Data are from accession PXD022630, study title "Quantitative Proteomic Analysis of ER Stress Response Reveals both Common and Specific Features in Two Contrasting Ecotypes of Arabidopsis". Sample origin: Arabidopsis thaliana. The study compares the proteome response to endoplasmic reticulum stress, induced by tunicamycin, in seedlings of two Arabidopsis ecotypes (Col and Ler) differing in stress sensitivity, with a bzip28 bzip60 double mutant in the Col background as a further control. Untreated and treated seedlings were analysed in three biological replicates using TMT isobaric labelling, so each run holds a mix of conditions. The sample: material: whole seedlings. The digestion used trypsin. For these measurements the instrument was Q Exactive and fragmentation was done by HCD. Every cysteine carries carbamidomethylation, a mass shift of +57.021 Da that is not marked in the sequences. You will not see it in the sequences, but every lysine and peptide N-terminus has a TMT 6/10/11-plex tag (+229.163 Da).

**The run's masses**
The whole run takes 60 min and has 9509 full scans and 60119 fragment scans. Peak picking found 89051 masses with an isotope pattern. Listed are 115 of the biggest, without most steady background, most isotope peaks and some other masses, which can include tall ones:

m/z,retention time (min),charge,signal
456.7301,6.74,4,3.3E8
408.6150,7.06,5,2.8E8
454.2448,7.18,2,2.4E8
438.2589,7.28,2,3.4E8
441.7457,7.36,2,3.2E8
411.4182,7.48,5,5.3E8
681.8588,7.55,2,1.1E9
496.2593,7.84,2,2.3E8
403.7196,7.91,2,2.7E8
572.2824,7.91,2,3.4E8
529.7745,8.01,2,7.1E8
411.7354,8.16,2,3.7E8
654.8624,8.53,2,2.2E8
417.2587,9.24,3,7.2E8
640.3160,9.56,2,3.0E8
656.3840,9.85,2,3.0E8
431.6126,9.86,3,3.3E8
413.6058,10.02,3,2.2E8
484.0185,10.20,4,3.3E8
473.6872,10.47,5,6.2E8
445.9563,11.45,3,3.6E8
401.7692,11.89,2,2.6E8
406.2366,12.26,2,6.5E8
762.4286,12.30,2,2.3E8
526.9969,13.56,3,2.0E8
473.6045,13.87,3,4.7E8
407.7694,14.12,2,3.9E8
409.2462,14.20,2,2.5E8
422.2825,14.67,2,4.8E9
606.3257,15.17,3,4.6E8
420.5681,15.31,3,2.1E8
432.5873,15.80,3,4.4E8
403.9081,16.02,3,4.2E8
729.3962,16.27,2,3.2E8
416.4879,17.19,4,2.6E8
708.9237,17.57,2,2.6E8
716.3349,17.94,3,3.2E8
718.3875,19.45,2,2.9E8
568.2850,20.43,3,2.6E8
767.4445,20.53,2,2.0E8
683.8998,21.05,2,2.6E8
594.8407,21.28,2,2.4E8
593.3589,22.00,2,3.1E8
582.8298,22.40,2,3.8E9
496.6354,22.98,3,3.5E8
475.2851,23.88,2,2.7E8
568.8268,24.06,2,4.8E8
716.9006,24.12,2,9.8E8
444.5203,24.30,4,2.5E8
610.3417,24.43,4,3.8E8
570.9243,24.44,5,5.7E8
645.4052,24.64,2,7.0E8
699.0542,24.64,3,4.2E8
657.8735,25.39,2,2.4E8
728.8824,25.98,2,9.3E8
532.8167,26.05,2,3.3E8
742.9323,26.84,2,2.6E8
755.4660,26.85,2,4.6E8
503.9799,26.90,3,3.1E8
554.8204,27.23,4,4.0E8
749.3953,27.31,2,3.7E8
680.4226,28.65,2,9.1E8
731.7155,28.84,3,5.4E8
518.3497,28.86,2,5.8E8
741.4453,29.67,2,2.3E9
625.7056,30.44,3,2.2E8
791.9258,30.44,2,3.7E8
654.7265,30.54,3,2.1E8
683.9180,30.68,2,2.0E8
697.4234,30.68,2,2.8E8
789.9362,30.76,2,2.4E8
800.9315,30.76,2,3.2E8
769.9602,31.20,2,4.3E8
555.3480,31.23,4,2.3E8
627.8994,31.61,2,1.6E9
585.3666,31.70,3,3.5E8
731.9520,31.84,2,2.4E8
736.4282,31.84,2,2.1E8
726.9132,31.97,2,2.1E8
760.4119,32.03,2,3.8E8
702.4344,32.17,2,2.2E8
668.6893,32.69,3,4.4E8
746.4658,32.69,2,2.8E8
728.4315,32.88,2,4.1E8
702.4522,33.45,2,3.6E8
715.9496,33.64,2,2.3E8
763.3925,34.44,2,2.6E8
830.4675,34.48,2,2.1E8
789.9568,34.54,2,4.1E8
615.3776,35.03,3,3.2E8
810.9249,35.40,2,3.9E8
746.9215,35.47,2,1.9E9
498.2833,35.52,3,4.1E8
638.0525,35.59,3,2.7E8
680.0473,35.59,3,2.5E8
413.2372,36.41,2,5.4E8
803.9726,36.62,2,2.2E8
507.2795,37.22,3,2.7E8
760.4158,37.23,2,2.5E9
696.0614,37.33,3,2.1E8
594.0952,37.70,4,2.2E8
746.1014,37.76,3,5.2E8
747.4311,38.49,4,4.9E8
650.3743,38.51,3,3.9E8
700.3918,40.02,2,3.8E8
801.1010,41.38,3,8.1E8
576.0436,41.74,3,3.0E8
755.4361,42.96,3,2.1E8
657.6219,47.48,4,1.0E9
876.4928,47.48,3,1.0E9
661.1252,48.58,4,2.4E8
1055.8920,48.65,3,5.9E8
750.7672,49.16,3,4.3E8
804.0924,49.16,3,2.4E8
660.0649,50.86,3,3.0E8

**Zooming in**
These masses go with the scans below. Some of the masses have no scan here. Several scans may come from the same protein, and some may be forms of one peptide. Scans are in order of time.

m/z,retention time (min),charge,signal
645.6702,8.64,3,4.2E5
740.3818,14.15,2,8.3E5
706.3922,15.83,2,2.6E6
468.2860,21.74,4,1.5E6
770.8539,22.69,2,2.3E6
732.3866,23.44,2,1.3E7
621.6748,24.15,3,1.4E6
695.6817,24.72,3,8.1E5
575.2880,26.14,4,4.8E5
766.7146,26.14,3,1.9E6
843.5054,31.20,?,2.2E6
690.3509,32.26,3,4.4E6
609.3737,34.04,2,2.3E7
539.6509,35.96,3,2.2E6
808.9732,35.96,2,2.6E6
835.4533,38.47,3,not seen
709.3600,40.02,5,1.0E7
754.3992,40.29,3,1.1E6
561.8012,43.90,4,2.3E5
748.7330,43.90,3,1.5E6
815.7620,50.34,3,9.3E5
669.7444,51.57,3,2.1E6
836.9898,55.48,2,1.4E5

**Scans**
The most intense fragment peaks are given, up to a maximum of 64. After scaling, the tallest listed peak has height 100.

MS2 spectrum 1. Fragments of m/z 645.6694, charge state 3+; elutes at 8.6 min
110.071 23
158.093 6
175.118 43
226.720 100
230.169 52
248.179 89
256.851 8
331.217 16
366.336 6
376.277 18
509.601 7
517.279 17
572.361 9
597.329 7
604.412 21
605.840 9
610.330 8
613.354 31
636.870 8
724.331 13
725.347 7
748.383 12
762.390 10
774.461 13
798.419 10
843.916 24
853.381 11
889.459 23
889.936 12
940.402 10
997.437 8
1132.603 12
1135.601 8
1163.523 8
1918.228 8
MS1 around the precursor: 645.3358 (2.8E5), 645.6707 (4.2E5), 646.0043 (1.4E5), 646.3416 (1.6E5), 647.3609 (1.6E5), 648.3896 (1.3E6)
What it could be: not identified

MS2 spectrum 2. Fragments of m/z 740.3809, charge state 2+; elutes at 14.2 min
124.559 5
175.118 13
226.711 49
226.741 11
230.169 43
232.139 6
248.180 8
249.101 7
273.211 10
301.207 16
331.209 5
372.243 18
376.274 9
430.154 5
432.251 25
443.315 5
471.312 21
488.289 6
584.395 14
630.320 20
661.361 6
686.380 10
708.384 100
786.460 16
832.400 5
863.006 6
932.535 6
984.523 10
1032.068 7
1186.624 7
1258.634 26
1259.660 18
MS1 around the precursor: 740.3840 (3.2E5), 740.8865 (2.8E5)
What it could be:
- AAVLSDM(ox)DTVGR, 99%
Protein: Long chain acyl-CoA synthetase 6, peroxisomal (LACS6, Q8LPS1)
Marked peaks: {"175.118": "y(1)", "230.169": "intact tag", "232.139": "y(2)", "273.211": "a(1)", "301.207": "b(1)", "331.209": "y(3)", "372.243": "b(2)", "432.251": "y(4)", "443.315": "a(3)", "471.312": "b(3)", "584.395": "b(4)", "630.320": "y(6)-CH4SO", "708.384": "precursor-CH4SO++", "786.460": "b(6)", "984.523": "b(8)-CH4SO"}

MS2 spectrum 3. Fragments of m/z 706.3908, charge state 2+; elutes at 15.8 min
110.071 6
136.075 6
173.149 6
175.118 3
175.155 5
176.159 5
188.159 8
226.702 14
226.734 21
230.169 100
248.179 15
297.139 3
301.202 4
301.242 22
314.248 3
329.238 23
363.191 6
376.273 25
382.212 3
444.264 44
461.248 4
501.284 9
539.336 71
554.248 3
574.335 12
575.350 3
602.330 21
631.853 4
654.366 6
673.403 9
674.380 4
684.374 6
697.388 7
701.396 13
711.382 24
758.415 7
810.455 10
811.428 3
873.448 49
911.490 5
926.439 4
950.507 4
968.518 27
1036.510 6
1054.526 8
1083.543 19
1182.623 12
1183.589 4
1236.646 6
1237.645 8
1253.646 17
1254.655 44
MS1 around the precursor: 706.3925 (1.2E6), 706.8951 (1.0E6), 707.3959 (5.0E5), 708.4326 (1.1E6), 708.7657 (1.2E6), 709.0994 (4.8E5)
What it could be:
- VDGTVGDYK, 99%
Protein: Long chain acyl-CoA synthetase 6, peroxisomal (LACS6, Q8LPS1)
Marked peaks: {"136.075": "immonium Y", "230.169": "intact tag", "301.242": "a(1)", "329.238": "b(1)", "376.273": "y(1)", "444.264": "b(2)", "501.284": "b(3)", "539.336": "y(2)", "574.335": "a(4)", "602.330": "b(4)", "654.366": "y(3)", "673.403": "a(5)", "697.388": "precursor-H2O++", "701.396": "b(5)", "711.382": "y(4)", "758.415": "b(6)", "810.455": "y(5)", "873.448": "b(7)", "911.490": "y(6)", "950.507": "y(7)-H2O", "968.518": "y(7)", "1036.510": "b(8)", "1083.543": "y(8)"}

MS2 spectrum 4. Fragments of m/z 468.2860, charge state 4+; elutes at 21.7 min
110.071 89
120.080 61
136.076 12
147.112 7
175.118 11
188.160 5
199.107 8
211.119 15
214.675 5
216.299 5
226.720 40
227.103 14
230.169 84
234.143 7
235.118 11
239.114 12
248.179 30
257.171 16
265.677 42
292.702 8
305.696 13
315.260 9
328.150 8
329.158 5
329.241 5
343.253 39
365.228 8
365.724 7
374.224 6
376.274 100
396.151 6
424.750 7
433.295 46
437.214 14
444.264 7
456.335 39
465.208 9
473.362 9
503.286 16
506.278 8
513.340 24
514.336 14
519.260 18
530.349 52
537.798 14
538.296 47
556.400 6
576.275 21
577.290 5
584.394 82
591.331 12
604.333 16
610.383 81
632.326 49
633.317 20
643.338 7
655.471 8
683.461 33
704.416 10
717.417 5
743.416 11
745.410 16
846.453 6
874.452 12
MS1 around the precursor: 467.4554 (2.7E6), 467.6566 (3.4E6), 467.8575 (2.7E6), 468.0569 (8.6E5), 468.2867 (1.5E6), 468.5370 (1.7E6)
What it could be:
- IIQVLPETHPHK, 99%
Protein: hypothetical protein (AXX17_At1g03020, A0A178W6X7)
Marked peaks: {"110.071": "immonium H", "199.107": "internal PE-CO", "211.119": "internal TH-CO", "227.103": "internal PE", "230.169": "intact tag", "235.118": "internal HP", "239.114": "internal TH", "257.171": "y(2)++", "305.696": "y(3)++", "315.260": "a(1)", "328.150": "internal PET", "343.253": "b(1)", "374.224": "y(4)++", "376.274": "y(1)", "424.750": "y(5)++", "456.335": "b(2)", "465.208": "internal PETH", "513.340": "y(2)", "514.336": "y(2) iso1", "537.798": "y(7)++", "556.400": "a(3)", "584.394": "b(3)", "610.383": "y(3)", "655.471": "a(4)", "683.461": "b(4)"}

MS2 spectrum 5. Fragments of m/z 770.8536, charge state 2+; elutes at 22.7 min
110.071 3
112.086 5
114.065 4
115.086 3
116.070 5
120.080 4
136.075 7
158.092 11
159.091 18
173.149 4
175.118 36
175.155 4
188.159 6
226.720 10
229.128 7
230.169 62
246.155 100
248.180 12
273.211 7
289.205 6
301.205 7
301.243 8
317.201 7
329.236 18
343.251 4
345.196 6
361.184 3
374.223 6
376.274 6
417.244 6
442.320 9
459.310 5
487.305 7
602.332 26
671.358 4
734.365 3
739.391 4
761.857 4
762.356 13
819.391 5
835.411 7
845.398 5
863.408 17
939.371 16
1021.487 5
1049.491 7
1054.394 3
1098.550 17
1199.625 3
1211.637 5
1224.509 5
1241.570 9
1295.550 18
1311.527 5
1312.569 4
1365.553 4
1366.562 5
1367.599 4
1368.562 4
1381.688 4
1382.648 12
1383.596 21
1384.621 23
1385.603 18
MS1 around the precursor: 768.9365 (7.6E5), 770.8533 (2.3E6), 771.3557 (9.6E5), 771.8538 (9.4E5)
What it could be:
- SGLDCTWMDAR, 99%
Protein: Bifunctional aspartokinase/homoserine dehydrogenase 1, chloroplastic (AKHSDH1, Q9SA18)
Marked peaks: {"112.086": "immonium R-NH3", "158.092": "y(1)-NH3", "159.091": "immonium W", "175.118": "y(1)", "229.128": "y(2)-NH3", "230.169": "intact tag", "246.155": "y(2)", "289.205": "a(1)", "317.201": "b(1)", "361.184": "y(3)", "374.223": "b(2)", "459.310": "a(3)", "487.305": "b(3)", "602.332": "b(4)", "734.365": "a(5)", "761.857": "precursor-H2O++", "762.356": "b(5)", "835.411": "a(6)", "845.398": "b(6)-H2O", "863.408": "b(6)", "939.371": "y(7)", "1021.487": "a(7)", "1049.491": "b(7)", "1054.394": "y(8)", "1224.509": "y(10)", "1295.550": "b(9)"}

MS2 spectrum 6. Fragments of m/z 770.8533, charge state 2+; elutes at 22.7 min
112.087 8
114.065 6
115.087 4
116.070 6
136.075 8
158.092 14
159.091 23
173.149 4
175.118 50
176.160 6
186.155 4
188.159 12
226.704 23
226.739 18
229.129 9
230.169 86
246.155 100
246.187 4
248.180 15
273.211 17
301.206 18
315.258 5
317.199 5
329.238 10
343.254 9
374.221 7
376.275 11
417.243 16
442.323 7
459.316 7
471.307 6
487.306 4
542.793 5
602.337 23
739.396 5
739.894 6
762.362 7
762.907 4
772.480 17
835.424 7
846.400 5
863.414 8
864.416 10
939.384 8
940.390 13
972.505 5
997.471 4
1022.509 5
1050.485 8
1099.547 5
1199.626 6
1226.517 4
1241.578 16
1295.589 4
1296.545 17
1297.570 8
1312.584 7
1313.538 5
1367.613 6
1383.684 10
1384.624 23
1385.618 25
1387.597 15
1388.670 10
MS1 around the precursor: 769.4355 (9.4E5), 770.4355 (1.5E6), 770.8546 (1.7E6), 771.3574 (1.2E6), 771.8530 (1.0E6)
The same precursor as scan 5 and at about the same time. Recurring here: that scan's b(2), b(3), b(4), b(5), b(6), y(1), y(2) and y(7).
What it could be:
- SGLDCTWMDAR, 99%
Protein: Bifunctional aspartokinase/homoserine dehydrogenase 1, chloroplastic (AKHSDH1, Q9SA18)
Marked peaks: {"112.087": "immonium R-NH3", "158.092": "y(1)-NH3", "159.091": "immonium W", "175.118": "y(1)", "229.129": "y(2)-NH3", "230.169": "intact tag", "246.155": "y(2)", "317.199": "b(1)", "374.221": "b(2)", "459.316": "a(3)", "487.306": "b(3)", "602.337": "b(4)", "762.362": "b(5)", "835.424": "a(6)", "863.414": "b(6)", "939.384": "y(7)", "1295.589": "b(9)"}

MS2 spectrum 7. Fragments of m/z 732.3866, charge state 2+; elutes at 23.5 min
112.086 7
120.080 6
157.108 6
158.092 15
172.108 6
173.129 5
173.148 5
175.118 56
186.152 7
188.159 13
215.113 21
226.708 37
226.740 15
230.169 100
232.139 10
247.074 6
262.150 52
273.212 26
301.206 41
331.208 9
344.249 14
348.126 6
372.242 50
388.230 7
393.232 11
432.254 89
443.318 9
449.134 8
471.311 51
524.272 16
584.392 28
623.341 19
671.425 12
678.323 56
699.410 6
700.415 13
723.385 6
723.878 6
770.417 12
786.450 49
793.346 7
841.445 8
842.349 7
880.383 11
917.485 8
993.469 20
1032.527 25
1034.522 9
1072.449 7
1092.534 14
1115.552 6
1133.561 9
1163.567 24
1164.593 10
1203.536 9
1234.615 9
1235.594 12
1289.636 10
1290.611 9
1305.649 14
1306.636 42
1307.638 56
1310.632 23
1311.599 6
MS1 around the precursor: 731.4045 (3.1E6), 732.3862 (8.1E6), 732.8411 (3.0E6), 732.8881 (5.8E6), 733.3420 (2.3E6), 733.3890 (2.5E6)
Against scan 2, the neutral mass is about 15.99 Da lighter. Recurring here: scan 2's b(2), b(3), b(4), b(6), y(1), y(2), y(3) and y(4).
What it could be:
- AAVLSDMDTVGR, 99%
Protein: Long chain acyl-CoA synthetase 6, peroxisomal (LACS6, Q8LPS1)
Marked peaks: {"112.086": "immonium R-NH3", "157.108": "y(1)-H2O", "158.092": "y(1)-NH3", "175.118": "y(1)", "215.113": "y(2)-NH3", "230.169": "intact tag", "232.139": "y(2)", "247.074": "internal DM", "273.212": "a(1)", "301.206": "b(1)", "331.208": "y(3)", "344.249": "a(2)", "348.126": "internal MDT", "372.242": "b(2)", "432.254": "y(4)", "443.318": "a(3)", "449.134": "internal SDMD", "471.311": "b(3)", "584.392": "b(4)", "671.425": "b(5)", "678.323": "y(6)", "723.385": "precursor-H2O++", "723.878": "precursor-NH3++", "786.450": "b(6)", "793.346": "y(7)", "880.383": "y(8)", "917.485": "b(7)", "993.469": "y(9)", "1032.527": "b(8)", "1092.534": "y(10)", "1115.552": "b(9)-H2O", "1133.561": "b(9)", "1163.567": "y(11)", "1289.636": "b(11)"}
Likely interfering peptide: YMVFACSDSR [z=2] - y(2) 262.150, b(2) 524.272, b(3) 623.341, b(4) 770.417, b(5) 841.445, y(7) 842.349, y(9) 1072.449, b(8) 1203.536

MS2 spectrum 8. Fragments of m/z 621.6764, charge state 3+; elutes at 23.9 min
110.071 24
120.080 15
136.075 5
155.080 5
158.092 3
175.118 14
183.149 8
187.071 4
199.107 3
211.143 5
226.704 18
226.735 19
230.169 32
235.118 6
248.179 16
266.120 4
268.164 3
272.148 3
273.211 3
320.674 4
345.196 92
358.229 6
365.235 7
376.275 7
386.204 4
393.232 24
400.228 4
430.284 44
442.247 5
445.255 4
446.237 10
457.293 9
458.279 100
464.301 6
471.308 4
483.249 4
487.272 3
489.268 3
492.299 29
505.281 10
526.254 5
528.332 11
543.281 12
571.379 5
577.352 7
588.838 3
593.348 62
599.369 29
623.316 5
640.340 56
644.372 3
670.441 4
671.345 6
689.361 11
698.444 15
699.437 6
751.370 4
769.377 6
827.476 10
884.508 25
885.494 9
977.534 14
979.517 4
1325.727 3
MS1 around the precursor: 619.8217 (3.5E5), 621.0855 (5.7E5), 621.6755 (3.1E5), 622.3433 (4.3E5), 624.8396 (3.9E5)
What it could be:
- QLGAVEGPLEPPPSSR, 99%
Protein: Plant UBX domain-containing protein 4 (PUX4, Q8RWU7)
Marked peaks: {"158.092": "y(1)-NH3", "175.118": "y(1)", "230.169": "intact tag", "268.164": "internal GPL", "272.148": "y(5)++", "320.674": "y(6)++", "358.229": "b(1)", "446.237": "y(4)", "471.308": "b(2)", "526.254": "y(5)-NH3", "528.332": "b(3)", "543.281": "y(5)", "571.379": "a(4)", "599.369": "b(4)", "623.316": "y(6)-NH3", "640.340": "y(6)", "670.441": "a(5)", "698.444": "b(5)", "699.437": "b(5) iso1", "751.370": "y(7)-H2O", "769.377": "y(7)", "827.476": "b(6)", "884.508": "b(7)", "979.517": "y(9)"}

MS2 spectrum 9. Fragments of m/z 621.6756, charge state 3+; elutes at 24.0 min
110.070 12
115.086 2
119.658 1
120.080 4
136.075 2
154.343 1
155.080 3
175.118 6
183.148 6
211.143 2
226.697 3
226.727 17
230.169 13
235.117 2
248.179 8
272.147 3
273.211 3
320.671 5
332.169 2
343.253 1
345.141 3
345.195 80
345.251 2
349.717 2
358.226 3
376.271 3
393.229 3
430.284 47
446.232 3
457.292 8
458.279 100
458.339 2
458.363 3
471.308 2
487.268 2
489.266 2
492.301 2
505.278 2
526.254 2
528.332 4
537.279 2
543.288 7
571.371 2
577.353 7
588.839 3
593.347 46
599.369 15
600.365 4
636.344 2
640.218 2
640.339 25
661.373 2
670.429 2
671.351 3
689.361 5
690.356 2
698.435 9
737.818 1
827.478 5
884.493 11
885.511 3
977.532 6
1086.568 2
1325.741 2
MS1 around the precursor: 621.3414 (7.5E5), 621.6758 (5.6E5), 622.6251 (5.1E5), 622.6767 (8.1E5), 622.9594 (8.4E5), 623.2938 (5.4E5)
Same precursor as scan 8 and at about the same time. Shared peaks include scan 8's b(6), b(7), y(1), y(4), y(5), y(5)++, y(6) and y(6)++.
What it could be:
- QLGAVEGPLEPPPSSR, 99%
Protein: Plant UBX domain-containing protein 4 (PUX4, Q8RWU7)
Marked peaks: {"175.118": "y(1)", "230.169": "intact tag", "272.147": "y(5)++", "320.671": "y(6)++", "358.226": "b(1)", "446.232": "y(4)", "471.308": "b(2)", "526.254": "y(5)-NH3", "528.332": "b(3)", "543.288": "y(5)", "571.371": "a(4)", "599.369": "b(4)", "600.365": "b(4) iso1", "640.339": "y(6)", "698.435": "b(5)", "827.478": "b(6)", "884.493": "b(7)", "885.511": "b(7) iso1"}

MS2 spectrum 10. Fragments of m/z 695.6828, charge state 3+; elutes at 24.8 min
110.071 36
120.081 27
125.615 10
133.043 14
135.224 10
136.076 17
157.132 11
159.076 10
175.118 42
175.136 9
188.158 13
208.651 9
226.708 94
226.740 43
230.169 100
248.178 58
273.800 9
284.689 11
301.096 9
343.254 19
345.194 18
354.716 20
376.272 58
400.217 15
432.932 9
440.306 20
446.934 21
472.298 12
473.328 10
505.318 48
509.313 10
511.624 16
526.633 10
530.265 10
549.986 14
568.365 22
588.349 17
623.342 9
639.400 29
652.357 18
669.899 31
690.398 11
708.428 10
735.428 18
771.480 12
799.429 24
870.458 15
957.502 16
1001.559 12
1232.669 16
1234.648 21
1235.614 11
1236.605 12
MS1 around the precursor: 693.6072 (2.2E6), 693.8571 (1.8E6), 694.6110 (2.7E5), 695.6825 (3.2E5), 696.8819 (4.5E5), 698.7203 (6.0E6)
What it could be:
- PLQACASAEEFM(ox)EK, 99%
Protein: Bifunctional aspartokinase/homoserine dehydrogenase 1, chloroplastic (AKHSDH1, Q9SA18)
Marked peaks: {"120.081": "immonium F", "133.043": "immonium C(cam)", "230.169": "intact tag", "376.272": "y(1)", "400.217": "y(4)++", "440.306": "b(2)", "505.318": "y(2)", "568.365": "b(3)", "588.349": "y(3)-CH4SO", "639.400": "b(4)", "652.357": "y(3)", "735.428": "y(4)-CH4SO", "799.429": "b(5)", "870.458": "b(6)", "957.502": "b(7)"}

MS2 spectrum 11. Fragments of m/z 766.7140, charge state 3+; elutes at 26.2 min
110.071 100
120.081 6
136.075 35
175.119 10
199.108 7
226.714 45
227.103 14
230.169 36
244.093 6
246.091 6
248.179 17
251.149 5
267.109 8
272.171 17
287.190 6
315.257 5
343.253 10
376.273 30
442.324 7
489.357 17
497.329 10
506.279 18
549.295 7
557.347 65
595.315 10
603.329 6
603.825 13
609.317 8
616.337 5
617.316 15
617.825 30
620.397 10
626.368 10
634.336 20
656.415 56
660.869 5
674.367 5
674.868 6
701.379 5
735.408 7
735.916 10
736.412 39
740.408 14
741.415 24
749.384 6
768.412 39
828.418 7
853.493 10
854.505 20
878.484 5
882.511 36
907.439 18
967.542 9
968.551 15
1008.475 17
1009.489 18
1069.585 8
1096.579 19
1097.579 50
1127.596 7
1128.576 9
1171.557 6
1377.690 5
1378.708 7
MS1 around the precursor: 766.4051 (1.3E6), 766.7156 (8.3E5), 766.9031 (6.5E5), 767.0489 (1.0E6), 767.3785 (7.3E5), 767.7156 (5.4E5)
What it could be:
- LVDVPEMNYTSADQPHPR, 99%
Protein: Long chain acyl-CoA synthetase 6, peroxisomal (LACS6, Q8LPS1)
Marked peaks: {"110.071": "immonium H", "136.075": "immonium Y", "175.119": "y(1)", "199.108": "internal PE-CO", "227.103": "internal PE", "230.169": "intact tag", "244.093": "internal DQ", "246.091": "internal MN", "272.171": "y(2)", "315.257": "a(1)", "343.253": "b(1)", "442.324": "b(2)", "506.279": "y(4)", "557.347": "b(3)", "617.316": "y(5)-NH3", "634.336": "y(5)", "656.415": "b(4)", "854.505": "a(6)", "882.511": "b(6)", "907.439": "y(8)", "1008.475": "y(9)", "1009.489": "y(9) iso1", "1127.596": "b(8)", "1171.557": "y(10)"}

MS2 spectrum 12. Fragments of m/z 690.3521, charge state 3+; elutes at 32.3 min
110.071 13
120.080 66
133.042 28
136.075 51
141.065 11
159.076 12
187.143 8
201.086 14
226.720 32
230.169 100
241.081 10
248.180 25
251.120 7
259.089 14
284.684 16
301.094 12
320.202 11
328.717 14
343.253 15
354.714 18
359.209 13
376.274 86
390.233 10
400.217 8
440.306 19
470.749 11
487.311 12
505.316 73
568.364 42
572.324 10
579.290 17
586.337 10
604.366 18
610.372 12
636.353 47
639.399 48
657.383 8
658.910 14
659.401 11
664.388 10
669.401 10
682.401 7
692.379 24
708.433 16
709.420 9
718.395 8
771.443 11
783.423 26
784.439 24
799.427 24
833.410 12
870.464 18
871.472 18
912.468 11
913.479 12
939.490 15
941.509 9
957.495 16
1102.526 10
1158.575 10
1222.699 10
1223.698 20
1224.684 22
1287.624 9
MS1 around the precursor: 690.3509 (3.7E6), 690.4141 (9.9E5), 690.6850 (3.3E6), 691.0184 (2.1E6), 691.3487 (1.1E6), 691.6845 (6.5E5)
Relative to scan 10, the neutral mass is about 15.99 Da lighter. Recurring here: that scan's b(2), b(3), b(4), b(5), b(6), b(7), y(1) and y(2). Shifted by that mass: scan 10's y(3) to 636.353.
What it could be:
- PLQACASAEEFMEK, 99%
Protein: Bifunctional aspartokinase/homoserine dehydrogenase 1, chloroplastic (AKHSDH1, Q9SA18)
Marked peaks: {"120.080": "immonium F", "133.042": "immonium C(cam)", "230.169": "intact tag", "376.274": "y(1)", "440.306": "b(2)", "487.311": "y(2)-H2O", "505.316": "y(2)", "568.364": "b(3)", "636.353": "y(3)", "639.399": "b(4)", "771.443": "a(5)", "783.423": "y(4)", "784.439": "y(4) iso1", "799.427": "b(5)", "870.464": "b(6)", "871.472": "b(6) iso1", "912.468": "y(5)", "913.479": "y(5) iso1", "939.490": "b(7)-H2O", "957.495": "b(7)"}

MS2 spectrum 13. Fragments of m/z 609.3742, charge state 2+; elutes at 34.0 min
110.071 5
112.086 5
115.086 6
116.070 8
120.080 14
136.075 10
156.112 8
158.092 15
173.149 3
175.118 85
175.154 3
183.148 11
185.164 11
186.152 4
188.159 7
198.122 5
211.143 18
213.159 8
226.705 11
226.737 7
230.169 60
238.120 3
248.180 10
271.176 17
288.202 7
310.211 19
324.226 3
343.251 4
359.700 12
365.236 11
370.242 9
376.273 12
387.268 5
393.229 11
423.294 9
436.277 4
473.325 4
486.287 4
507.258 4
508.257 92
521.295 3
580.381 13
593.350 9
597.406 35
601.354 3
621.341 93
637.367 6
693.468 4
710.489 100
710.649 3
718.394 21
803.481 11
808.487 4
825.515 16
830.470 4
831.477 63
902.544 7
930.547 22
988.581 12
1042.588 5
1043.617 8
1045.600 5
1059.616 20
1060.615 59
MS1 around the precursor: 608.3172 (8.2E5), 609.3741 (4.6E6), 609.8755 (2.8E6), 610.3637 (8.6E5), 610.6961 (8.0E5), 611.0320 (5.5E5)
What it could be:
- YDIPIVIR, 99%
Protein: Bifunctional aspartokinase/homoserine dehydrogenase 1, chloroplastic (AKHSDH1, Q9SA18)
Marked peaks: {"112.086": "immonium R-NH3", "136.075": "immonium Y", "158.092": "y(1)-NH3", "175.118": "y(1)", "183.148": "internal IP-CO", "185.164": "internal IV-CO", "211.143": "internal IP", "213.159": "internal IV", "230.169": "intact tag", "271.176": "y(2)-NH3", "288.202": "y(2)", "310.211": "internal PIV", "324.226": "internal IPI", "365.236": "a(1)", "370.242": "y(3)-NH3", "387.268": "y(3)", "393.229": "b(1)", "423.294": "internal IPIV", "508.257": "b(2)", "580.381": "y(5)-NH3", "593.350": "a(3)", "597.406": "y(5)", "621.341": "b(3)", "693.468": "y(6)-NH3", "710.489": "y(6)", "718.394": "b(4)", "803.481": "a(5)", "808.487": "y(7)-NH3", "825.515": "y(7)", "831.477": "b(5)", "902.544": "a(6)", "930.547": "b(6)"}

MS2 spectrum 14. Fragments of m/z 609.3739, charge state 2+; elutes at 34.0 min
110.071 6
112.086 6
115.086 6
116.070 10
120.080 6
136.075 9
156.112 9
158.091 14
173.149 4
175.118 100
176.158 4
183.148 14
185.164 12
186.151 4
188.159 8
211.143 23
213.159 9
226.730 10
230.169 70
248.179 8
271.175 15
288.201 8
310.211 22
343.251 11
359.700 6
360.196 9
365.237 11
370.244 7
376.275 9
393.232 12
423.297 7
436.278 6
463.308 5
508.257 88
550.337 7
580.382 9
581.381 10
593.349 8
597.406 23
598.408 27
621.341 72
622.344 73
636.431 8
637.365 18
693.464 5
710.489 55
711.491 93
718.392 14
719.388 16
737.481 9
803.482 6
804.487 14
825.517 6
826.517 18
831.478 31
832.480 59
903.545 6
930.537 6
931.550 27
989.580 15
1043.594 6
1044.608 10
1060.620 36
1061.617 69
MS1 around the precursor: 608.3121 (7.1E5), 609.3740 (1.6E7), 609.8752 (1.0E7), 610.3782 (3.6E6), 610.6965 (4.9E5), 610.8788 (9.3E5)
Same precursor as scan 13 and at about the same time. The peaks in common include scan 13's b(4), b(5), b(6), y(1), y(2), y(5), y(6) and y(7).
What it could be:
- YDIPIVIR, 99%
Protein: Bifunctional aspartokinase/homoserine dehydrogenase 1, chloroplastic (AKHSDH1, Q9SA18)
Marked peaks: {"112.086": "immonium R-NH3", "136.075": "immonium Y", "158.091": "y(1)-NH3", "175.118": "y(1)", "230.169": "intact tag", "271.175": "y(2)-NH3", "288.201": "y(2)", "310.211": "internal PIV", "365.237": "a(1)", "370.244": "y(3)-NH3", "393.232": "b(1)", "423.297": "internal IPIV", "508.257": "b(2)", "580.382": "y(5)-NH3", "593.349": "a(3)", "597.406": "y(5)", "621.341": "b(3)", "693.464": "y(6)-NH3", "710.489": "y(6)", "718.392": "b(4)", "803.482": "a(5)", "825.517": "y(7)", "831.478": "b(5)", "930.537": "b(6)"}

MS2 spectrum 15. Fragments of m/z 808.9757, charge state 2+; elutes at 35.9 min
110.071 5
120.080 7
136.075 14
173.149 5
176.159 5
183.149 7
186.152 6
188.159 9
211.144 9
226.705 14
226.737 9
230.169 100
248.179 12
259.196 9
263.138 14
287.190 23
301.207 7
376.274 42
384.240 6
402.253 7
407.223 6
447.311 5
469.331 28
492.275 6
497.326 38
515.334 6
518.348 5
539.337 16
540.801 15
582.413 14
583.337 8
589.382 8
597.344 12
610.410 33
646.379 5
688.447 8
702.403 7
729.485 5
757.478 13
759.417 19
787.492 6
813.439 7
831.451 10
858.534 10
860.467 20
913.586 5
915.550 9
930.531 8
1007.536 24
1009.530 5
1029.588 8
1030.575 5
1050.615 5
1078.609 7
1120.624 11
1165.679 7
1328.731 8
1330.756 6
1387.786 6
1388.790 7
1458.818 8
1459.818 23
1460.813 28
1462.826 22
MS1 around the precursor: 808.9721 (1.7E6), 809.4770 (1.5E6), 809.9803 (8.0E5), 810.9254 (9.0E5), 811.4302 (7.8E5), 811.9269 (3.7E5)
What it could be:
- GPIIFTGYYK, 99%
Protein: Long chain acyl-CoA synthetase 6, peroxisomal (LACS6, Q8LPS1)
Marked peaks: {"120.080": "immonium F", "136.075": "immonium Y", "183.149": "internal PI-CO", "211.144": "internal PI", "230.169": "intact tag", "259.196": "a(1)", "287.190": "b(1)", "376.274": "y(1)", "384.240": "b(2)", "469.331": "a(3)", "497.326": "b(3)", "539.337": "y(2)", "582.413": "a(4)", "610.410": "b(4)", "702.403": "y(3)", "729.485": "a(5)", "757.478": "b(5)", "759.417": "y(4)", "858.534": "b(6)", "860.467": "y(5)", "915.550": "b(7)", "1007.536": "y(6)", "1050.615": "a(8)", "1078.609": "b(8)", "1120.624": "y(7)", "1330.756": "y(9)"}

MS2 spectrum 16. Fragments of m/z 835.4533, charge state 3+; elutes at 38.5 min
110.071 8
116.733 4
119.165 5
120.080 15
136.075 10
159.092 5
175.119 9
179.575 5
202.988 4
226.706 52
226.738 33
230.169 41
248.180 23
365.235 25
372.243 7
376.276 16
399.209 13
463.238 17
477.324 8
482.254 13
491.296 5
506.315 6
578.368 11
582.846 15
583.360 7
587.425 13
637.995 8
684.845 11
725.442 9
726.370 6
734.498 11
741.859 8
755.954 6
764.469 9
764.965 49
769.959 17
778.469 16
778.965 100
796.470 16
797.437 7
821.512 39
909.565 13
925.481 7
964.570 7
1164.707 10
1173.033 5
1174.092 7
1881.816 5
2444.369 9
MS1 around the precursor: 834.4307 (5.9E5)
What it could be:
- DHPFAQLSGADNIIAFTTK, 99%
Protein: Bifunctional aspartokinase/homoserine dehydrogenase 1, chloroplastic (AKHSDH1, Q9SA18)
Marked peaks: {"110.071": "immonium H", "120.080": "immonium F", "230.169": "intact tag", "376.276": "y(1)", "399.209": "b(5)++", "463.238": "b(6)++", "477.324": "y(2)", "482.254": "b(2)", "578.368": "y(3)", "684.845": "b(11)++", "725.442": "y(4)", "726.370": "b(4)", "741.859": "b(12)++", "778.469": "y(5)-H2O", "796.470": "y(5)", "909.565": "y(6)", "925.481": "b(6)"}

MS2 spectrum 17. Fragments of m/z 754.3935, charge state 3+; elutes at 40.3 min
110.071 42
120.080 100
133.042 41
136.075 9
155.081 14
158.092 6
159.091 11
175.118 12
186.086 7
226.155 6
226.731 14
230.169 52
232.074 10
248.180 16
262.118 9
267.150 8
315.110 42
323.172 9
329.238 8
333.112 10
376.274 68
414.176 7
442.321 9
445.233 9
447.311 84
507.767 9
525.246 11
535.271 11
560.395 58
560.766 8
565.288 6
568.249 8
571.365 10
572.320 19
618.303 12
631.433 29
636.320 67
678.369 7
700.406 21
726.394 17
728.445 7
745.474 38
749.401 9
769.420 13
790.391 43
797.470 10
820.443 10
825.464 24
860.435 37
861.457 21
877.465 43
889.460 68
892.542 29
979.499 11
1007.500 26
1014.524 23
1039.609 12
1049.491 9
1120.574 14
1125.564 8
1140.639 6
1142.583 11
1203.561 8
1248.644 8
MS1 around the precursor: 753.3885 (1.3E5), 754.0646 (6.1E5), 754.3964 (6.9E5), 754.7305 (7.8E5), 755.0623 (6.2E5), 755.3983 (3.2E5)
What it could be:
- M(ox)ASTPGVCATFFNALAK selected as M+1, 90%
Protein: a variant or close relative of Bifunctional aspartokinase/homoserine dehydrogenase 1, chloroplastic (AKHSDH1, Q9SA18)
Marked peaks: {"120.080": "immonium F", "133.042": "immonium C(cam)", "155.081": "internal PG", "158.092": "internal NA-CO", "186.086": "internal NA", "230.169": "intact tag", "232.074": "internal CA", "262.118": "internal FN", "376.274": "y(1)", "414.176": "internal PGVC", "447.311": "y(2)", "535.271": "b(3)", "560.395": "y(3)", "572.320": "b(4)-CH4SO", "618.303": "b(4)-H2O", "631.433": "y(4)", "636.320": "b(4)", "726.394": "b(6)-CH4SO", "728.445": "y(5)-NH3", "745.474": "y(5)", "790.391": "b(6)", "825.464": "b(7)-CH4SO", "861.457": "a(7)", "889.460": "b(7)", "892.542": "y(6)", "1039.609": "y(7)", "1049.491": "b(8)", "1203.561": "b(10)-H2O"}

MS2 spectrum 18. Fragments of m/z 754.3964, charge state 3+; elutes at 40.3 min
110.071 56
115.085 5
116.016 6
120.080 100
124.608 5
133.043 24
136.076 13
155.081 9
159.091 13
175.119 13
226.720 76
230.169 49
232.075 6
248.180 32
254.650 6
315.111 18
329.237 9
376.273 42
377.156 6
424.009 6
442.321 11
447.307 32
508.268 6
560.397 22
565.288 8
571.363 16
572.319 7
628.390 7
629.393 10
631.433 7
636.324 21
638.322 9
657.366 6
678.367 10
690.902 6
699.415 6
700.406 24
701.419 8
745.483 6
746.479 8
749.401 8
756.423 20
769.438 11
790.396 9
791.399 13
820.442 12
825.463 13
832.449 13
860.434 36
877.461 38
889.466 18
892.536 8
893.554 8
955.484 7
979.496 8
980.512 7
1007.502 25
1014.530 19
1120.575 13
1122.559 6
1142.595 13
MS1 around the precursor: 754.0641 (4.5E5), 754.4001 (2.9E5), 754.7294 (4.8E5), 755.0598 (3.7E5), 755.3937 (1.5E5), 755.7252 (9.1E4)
What it could be:
- M(ox)ASTPGVCATFFNALAK selected as M+1, 98%
Protein: a variant or close relative of Bifunctional aspartokinase/homoserine dehydrogenase 1, chloroplastic (AKHSDH1, Q9SA18)
Marked peaks: {"120.080": "immonium F", "133.043": "immonium C(cam)", "230.169": "intact tag", "376.273": "y(1)", "447.307": "y(2)", "560.397": "y(3)", "572.319": "b(4)-CH4SO", "631.433": "y(4)", "636.324": "b(4)", "745.483": "y(5)", "746.479": "y(5) iso1", "790.396": "b(6)", "791.399": "b(6) iso1", "825.463": "b(7)-CH4SO", "889.466": "b(7)", "892.536": "y(6)", "893.554": "y(6) iso1"}

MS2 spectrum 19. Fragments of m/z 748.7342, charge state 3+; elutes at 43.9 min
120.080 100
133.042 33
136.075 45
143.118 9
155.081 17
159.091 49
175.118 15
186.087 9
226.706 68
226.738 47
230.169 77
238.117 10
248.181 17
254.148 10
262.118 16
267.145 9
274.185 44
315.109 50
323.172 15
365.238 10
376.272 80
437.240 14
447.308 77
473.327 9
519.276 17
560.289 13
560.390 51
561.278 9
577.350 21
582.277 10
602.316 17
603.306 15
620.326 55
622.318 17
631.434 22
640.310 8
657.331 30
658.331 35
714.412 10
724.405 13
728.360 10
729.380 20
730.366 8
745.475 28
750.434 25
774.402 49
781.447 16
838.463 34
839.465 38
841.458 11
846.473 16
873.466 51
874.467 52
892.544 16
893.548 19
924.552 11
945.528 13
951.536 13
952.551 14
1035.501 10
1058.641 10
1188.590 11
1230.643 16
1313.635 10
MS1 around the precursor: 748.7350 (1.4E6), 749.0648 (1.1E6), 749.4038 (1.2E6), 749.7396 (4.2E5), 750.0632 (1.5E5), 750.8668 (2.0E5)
What it could be:
- MASTPGVCATFFNALAK, 99%
Protein: a variant or close relative of Bifunctional aspartokinase/homoserine dehydrogenase 1, chloroplastic (AKHSDH1, Q9SA18)
Marked peaks: {"120.080": "immonium F", "133.042": "immonium C(cam)", "230.169": "intact tag", "254.148": "internal PGV", "376.272": "y(1)", "447.308": "y(2)", "519.276": "b(3)", "560.390": "y(3)", "602.316": "b(4)-H2O", "620.326": "b(4)", "631.434": "y(4)", "745.475": "y(5)", "774.402": "b(6)", "873.466": "b(7)", "874.467": "b(7) iso1", "892.544": "y(6)", "893.548": "y(6) iso1"}

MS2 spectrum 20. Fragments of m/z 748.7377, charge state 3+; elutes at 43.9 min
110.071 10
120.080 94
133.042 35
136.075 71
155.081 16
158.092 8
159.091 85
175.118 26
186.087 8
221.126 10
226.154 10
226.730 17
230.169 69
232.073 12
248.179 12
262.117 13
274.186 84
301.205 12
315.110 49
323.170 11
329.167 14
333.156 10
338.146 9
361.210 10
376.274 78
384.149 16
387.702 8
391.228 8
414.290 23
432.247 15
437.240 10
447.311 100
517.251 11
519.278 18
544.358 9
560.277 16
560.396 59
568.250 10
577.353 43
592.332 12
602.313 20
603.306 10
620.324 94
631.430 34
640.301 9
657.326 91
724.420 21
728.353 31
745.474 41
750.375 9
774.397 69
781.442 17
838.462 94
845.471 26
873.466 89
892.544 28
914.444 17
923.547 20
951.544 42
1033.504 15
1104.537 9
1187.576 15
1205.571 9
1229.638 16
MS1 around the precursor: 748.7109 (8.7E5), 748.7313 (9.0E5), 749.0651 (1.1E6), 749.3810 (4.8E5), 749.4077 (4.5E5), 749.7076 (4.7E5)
The same precursor as scan 19 and at about the same time. The peaks in common include that scan's b(6), b(7), y(1), y(2), y(3), y(4), y(5) and y(6).
What it could be:
- MASTPGVCATFFNALAK, 90%
Protein: a variant or close relative of Bifunctional aspartokinase/homoserine dehydrogenase 1, chloroplastic (AKHSDH1, Q9SA18)
Marked peaks: {"120.080": "immonium F", "133.042": "immonium C(cam)", "155.081": "internal PG", "158.092": "internal NA-CO", "186.087": "internal NA", "230.169": "intact tag", "232.073": "internal CA", "262.117": "internal FN", "333.156": "internal FNA", "361.210": "b(1)", "376.274": "y(1)", "432.247": "b(2)", "447.311": "y(2)", "519.278": "b(3)", "560.396": "y(3)", "592.332": "a(4)", "602.313": "b(4)-H2O", "603.306": "b(4)-H2O iso1", "620.324": "b(4)", "631.430": "y(4)", "745.474": "y(5)", "774.397": "b(6)", "845.471": "a(7)", "873.466": "b(7)", "892.544": "y(6)", "1033.504": "b(8)", "1104.537": "b(9)", "1187.576": "b(10)-H2O", "1205.571": "b(10)"}

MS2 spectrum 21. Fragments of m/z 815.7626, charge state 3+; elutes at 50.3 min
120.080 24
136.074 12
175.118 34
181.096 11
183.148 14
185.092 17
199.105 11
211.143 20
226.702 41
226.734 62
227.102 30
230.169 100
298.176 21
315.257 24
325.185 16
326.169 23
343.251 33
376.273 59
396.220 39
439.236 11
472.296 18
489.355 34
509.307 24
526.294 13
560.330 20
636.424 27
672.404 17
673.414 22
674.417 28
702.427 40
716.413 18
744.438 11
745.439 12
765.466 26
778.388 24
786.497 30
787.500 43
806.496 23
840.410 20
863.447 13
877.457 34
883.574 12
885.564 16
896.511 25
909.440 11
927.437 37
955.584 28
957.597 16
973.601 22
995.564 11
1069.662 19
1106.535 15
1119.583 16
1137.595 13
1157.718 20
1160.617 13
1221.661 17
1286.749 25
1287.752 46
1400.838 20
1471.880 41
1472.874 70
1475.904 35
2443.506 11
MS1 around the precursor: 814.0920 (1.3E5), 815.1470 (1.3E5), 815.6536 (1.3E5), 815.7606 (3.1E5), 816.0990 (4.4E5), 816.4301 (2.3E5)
What it could be:
- FM(ox)TSGASPLSPEVMEFLK, 99%
Protein: Long chain acyl-CoA synthetase 6, peroxisomal (LACS6, Q8LPS1)
Marked peaks: {"120.080": "immonium F", "230.169": "intact tag", "376.273": "y(1)", "489.355": "y(2)", "636.424": "y(3)", "765.466": "y(4)", "840.410": "b(6)", "863.447": "b(7)-CH4SO", "896.511": "y(5)", "909.440": "b(7)-H2O", "927.437": "b(7)", "995.564": "y(6)", "1119.583": "b(9)-H2O", "1137.595": "b(9)", "1160.617": "b(10)-CH4SO", "1221.661": "y(8)"}

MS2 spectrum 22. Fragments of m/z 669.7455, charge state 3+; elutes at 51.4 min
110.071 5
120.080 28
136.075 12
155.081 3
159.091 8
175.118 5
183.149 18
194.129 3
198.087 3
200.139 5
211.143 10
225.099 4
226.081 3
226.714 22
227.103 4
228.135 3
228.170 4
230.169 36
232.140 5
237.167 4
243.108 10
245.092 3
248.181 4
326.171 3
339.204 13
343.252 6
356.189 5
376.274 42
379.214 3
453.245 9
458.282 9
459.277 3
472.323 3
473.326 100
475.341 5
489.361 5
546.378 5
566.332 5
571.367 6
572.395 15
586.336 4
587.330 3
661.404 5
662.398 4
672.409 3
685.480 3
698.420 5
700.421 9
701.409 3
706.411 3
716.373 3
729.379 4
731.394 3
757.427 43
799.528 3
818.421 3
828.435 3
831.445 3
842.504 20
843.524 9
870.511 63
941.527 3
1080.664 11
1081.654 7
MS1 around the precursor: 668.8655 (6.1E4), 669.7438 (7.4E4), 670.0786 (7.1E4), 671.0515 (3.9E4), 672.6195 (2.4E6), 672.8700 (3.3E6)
What it could be:
- LDLEGLPIQNLVPK, 99%
Protein: a variant or close relative of Bifunctional aspartokinase/homoserine dehydrogenase 1, chloroplastic (AKHSDH1, Q9SA18)
Marked peaks: {"183.149": "internal LP-CO", "200.139": "internal NL-CO", "211.143": "internal LP", "228.135": "internal NL", "230.169": "intact tag", "237.167": "y(2)++", "243.108": "internal QN", "339.204": "internal PIQ", "343.252": "b(1)", "356.189": "internal IQN", "376.274": "y(1)", "453.245": "internal PIQN", "458.282": "b(2)", "459.277": "b(2) iso1", "473.326": "y(2)", "566.332": "internal PIQNL", "571.367": "b(3)", "572.395": "y(3)", "685.480": "y(4)", "757.427": "b(5)", "799.528": "y(5)", "842.504": "a(6)", "870.511": "b(6)", "1080.664": "b(8)", "1081.654": "b(8) iso1"}

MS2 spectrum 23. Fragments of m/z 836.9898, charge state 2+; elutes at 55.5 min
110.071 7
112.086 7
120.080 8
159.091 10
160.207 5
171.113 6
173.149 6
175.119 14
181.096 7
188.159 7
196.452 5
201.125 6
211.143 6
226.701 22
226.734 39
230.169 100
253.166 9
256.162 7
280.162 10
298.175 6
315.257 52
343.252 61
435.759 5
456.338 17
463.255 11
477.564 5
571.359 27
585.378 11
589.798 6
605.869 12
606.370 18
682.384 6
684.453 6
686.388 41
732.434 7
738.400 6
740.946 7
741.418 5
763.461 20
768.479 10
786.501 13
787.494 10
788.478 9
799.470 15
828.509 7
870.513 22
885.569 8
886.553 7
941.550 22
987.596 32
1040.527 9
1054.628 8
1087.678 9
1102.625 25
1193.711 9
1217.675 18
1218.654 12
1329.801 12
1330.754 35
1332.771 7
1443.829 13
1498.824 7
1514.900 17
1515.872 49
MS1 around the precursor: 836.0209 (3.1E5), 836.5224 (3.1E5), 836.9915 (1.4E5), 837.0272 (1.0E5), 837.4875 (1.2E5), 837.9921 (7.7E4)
What it could be:
- LLDDLAALRPTVF, 99%
Protein: Long chain acyl-CoA synthetase 6, peroxisomal (LACS6, Q8LPS1)
Marked peaks: {"112.086": "immonium R-NH3", "120.080": "immonium F", "201.125": "internal TV", "230.169": "intact tag", "256.162": "internal LAA", "280.162": "internal PTV-H2O", "298.175": "internal PTV", "315.257": "a(1)", "343.252": "b(1)", "456.338": "b(2)", "463.255": "y(4)", "571.359": "b(3)", "605.869": "b(9)++", "606.370": "b(9)++ iso1", "686.388": "b(4)", "732.434": "y(6)", "799.470": "b(5)", "870.513": "b(6)", "941.550": "b(7)", "987.596": "y(9)", "1054.628": "b(8)", "1102.625": "y(10)", "1193.711": "b(9)-NH3", "1330.754": "y(12)"}

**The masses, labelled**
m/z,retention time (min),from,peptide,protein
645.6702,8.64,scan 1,unknown,-
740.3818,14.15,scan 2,AAVLSDM(ox)DTVGR,LACS6
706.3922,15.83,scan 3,VDGTVGDYK,LACS6
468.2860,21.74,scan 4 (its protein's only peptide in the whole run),IIQVLPETHPHK,hypothetical protein (A0A178W6X7) (rests on one peptide)
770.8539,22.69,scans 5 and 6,SGLDCTWMDAR,AKHSDH1
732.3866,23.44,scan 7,AAVLSDMDTVGR,LACS6
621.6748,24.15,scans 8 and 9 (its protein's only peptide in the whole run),QLGAVEGPLEPPPSSR,PUX4 (rests on one peptide)
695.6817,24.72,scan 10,PLQACASAEEFM(ox)EK,AKHSDH1
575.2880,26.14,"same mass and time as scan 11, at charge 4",LVDVPEMNYTSADQPHPR,LACS6
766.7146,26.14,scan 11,LVDVPEMNYTSADQPHPR,LACS6
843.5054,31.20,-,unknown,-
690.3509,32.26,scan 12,PLQACASAEEFMEK,AKHSDH1
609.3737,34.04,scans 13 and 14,YDIPIVIR,AKHSDH1
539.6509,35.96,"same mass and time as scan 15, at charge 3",GPIIFTGYYK,LACS6
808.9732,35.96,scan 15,GPIIFTGYYK,LACS6
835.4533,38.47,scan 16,DHPFAQLSGADNIIAFTTK,AKHSDH1
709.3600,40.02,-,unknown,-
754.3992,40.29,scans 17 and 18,M(ox)ASTPGVCATFFNALAK selected as M+1,a variant or close relative of AKHSDH1
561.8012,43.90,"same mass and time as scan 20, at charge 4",MASTPGVCATFFNALAK,a variant or close relative of AKHSDH1
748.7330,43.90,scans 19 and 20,MASTPGVCATFFNALAK,a variant or close relative of AKHSDH1
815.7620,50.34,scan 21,FM(ox)TSGASPLSPEVMEFLK,LACS6
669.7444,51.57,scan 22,LDLEGLPIQNLVPK,a variant or close relative of AKHSDH1
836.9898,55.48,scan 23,LLDDLAALRPTVF,LACS6

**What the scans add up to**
- Scans 2, 3, 7, 11, 15, 21 and 23: 6 peptides of Long chain acyl-CoA synthetase 6, peroxisomal (LACS6, Q8LPS1). These scans cover residues 109-117, 340-352, 420-437, 481-498, 505-514 and 626-637 of its 701 residues.
- Scans 5, 6, 10, 12, 13, 14, 16, 17, 18, 19, 20 and 22: 6 peptides of Bifunctional aspartokinase/homoserine dehydrogenase 1, chloroplastic (AKHSDH1, Q9SA18) or of its close relatives.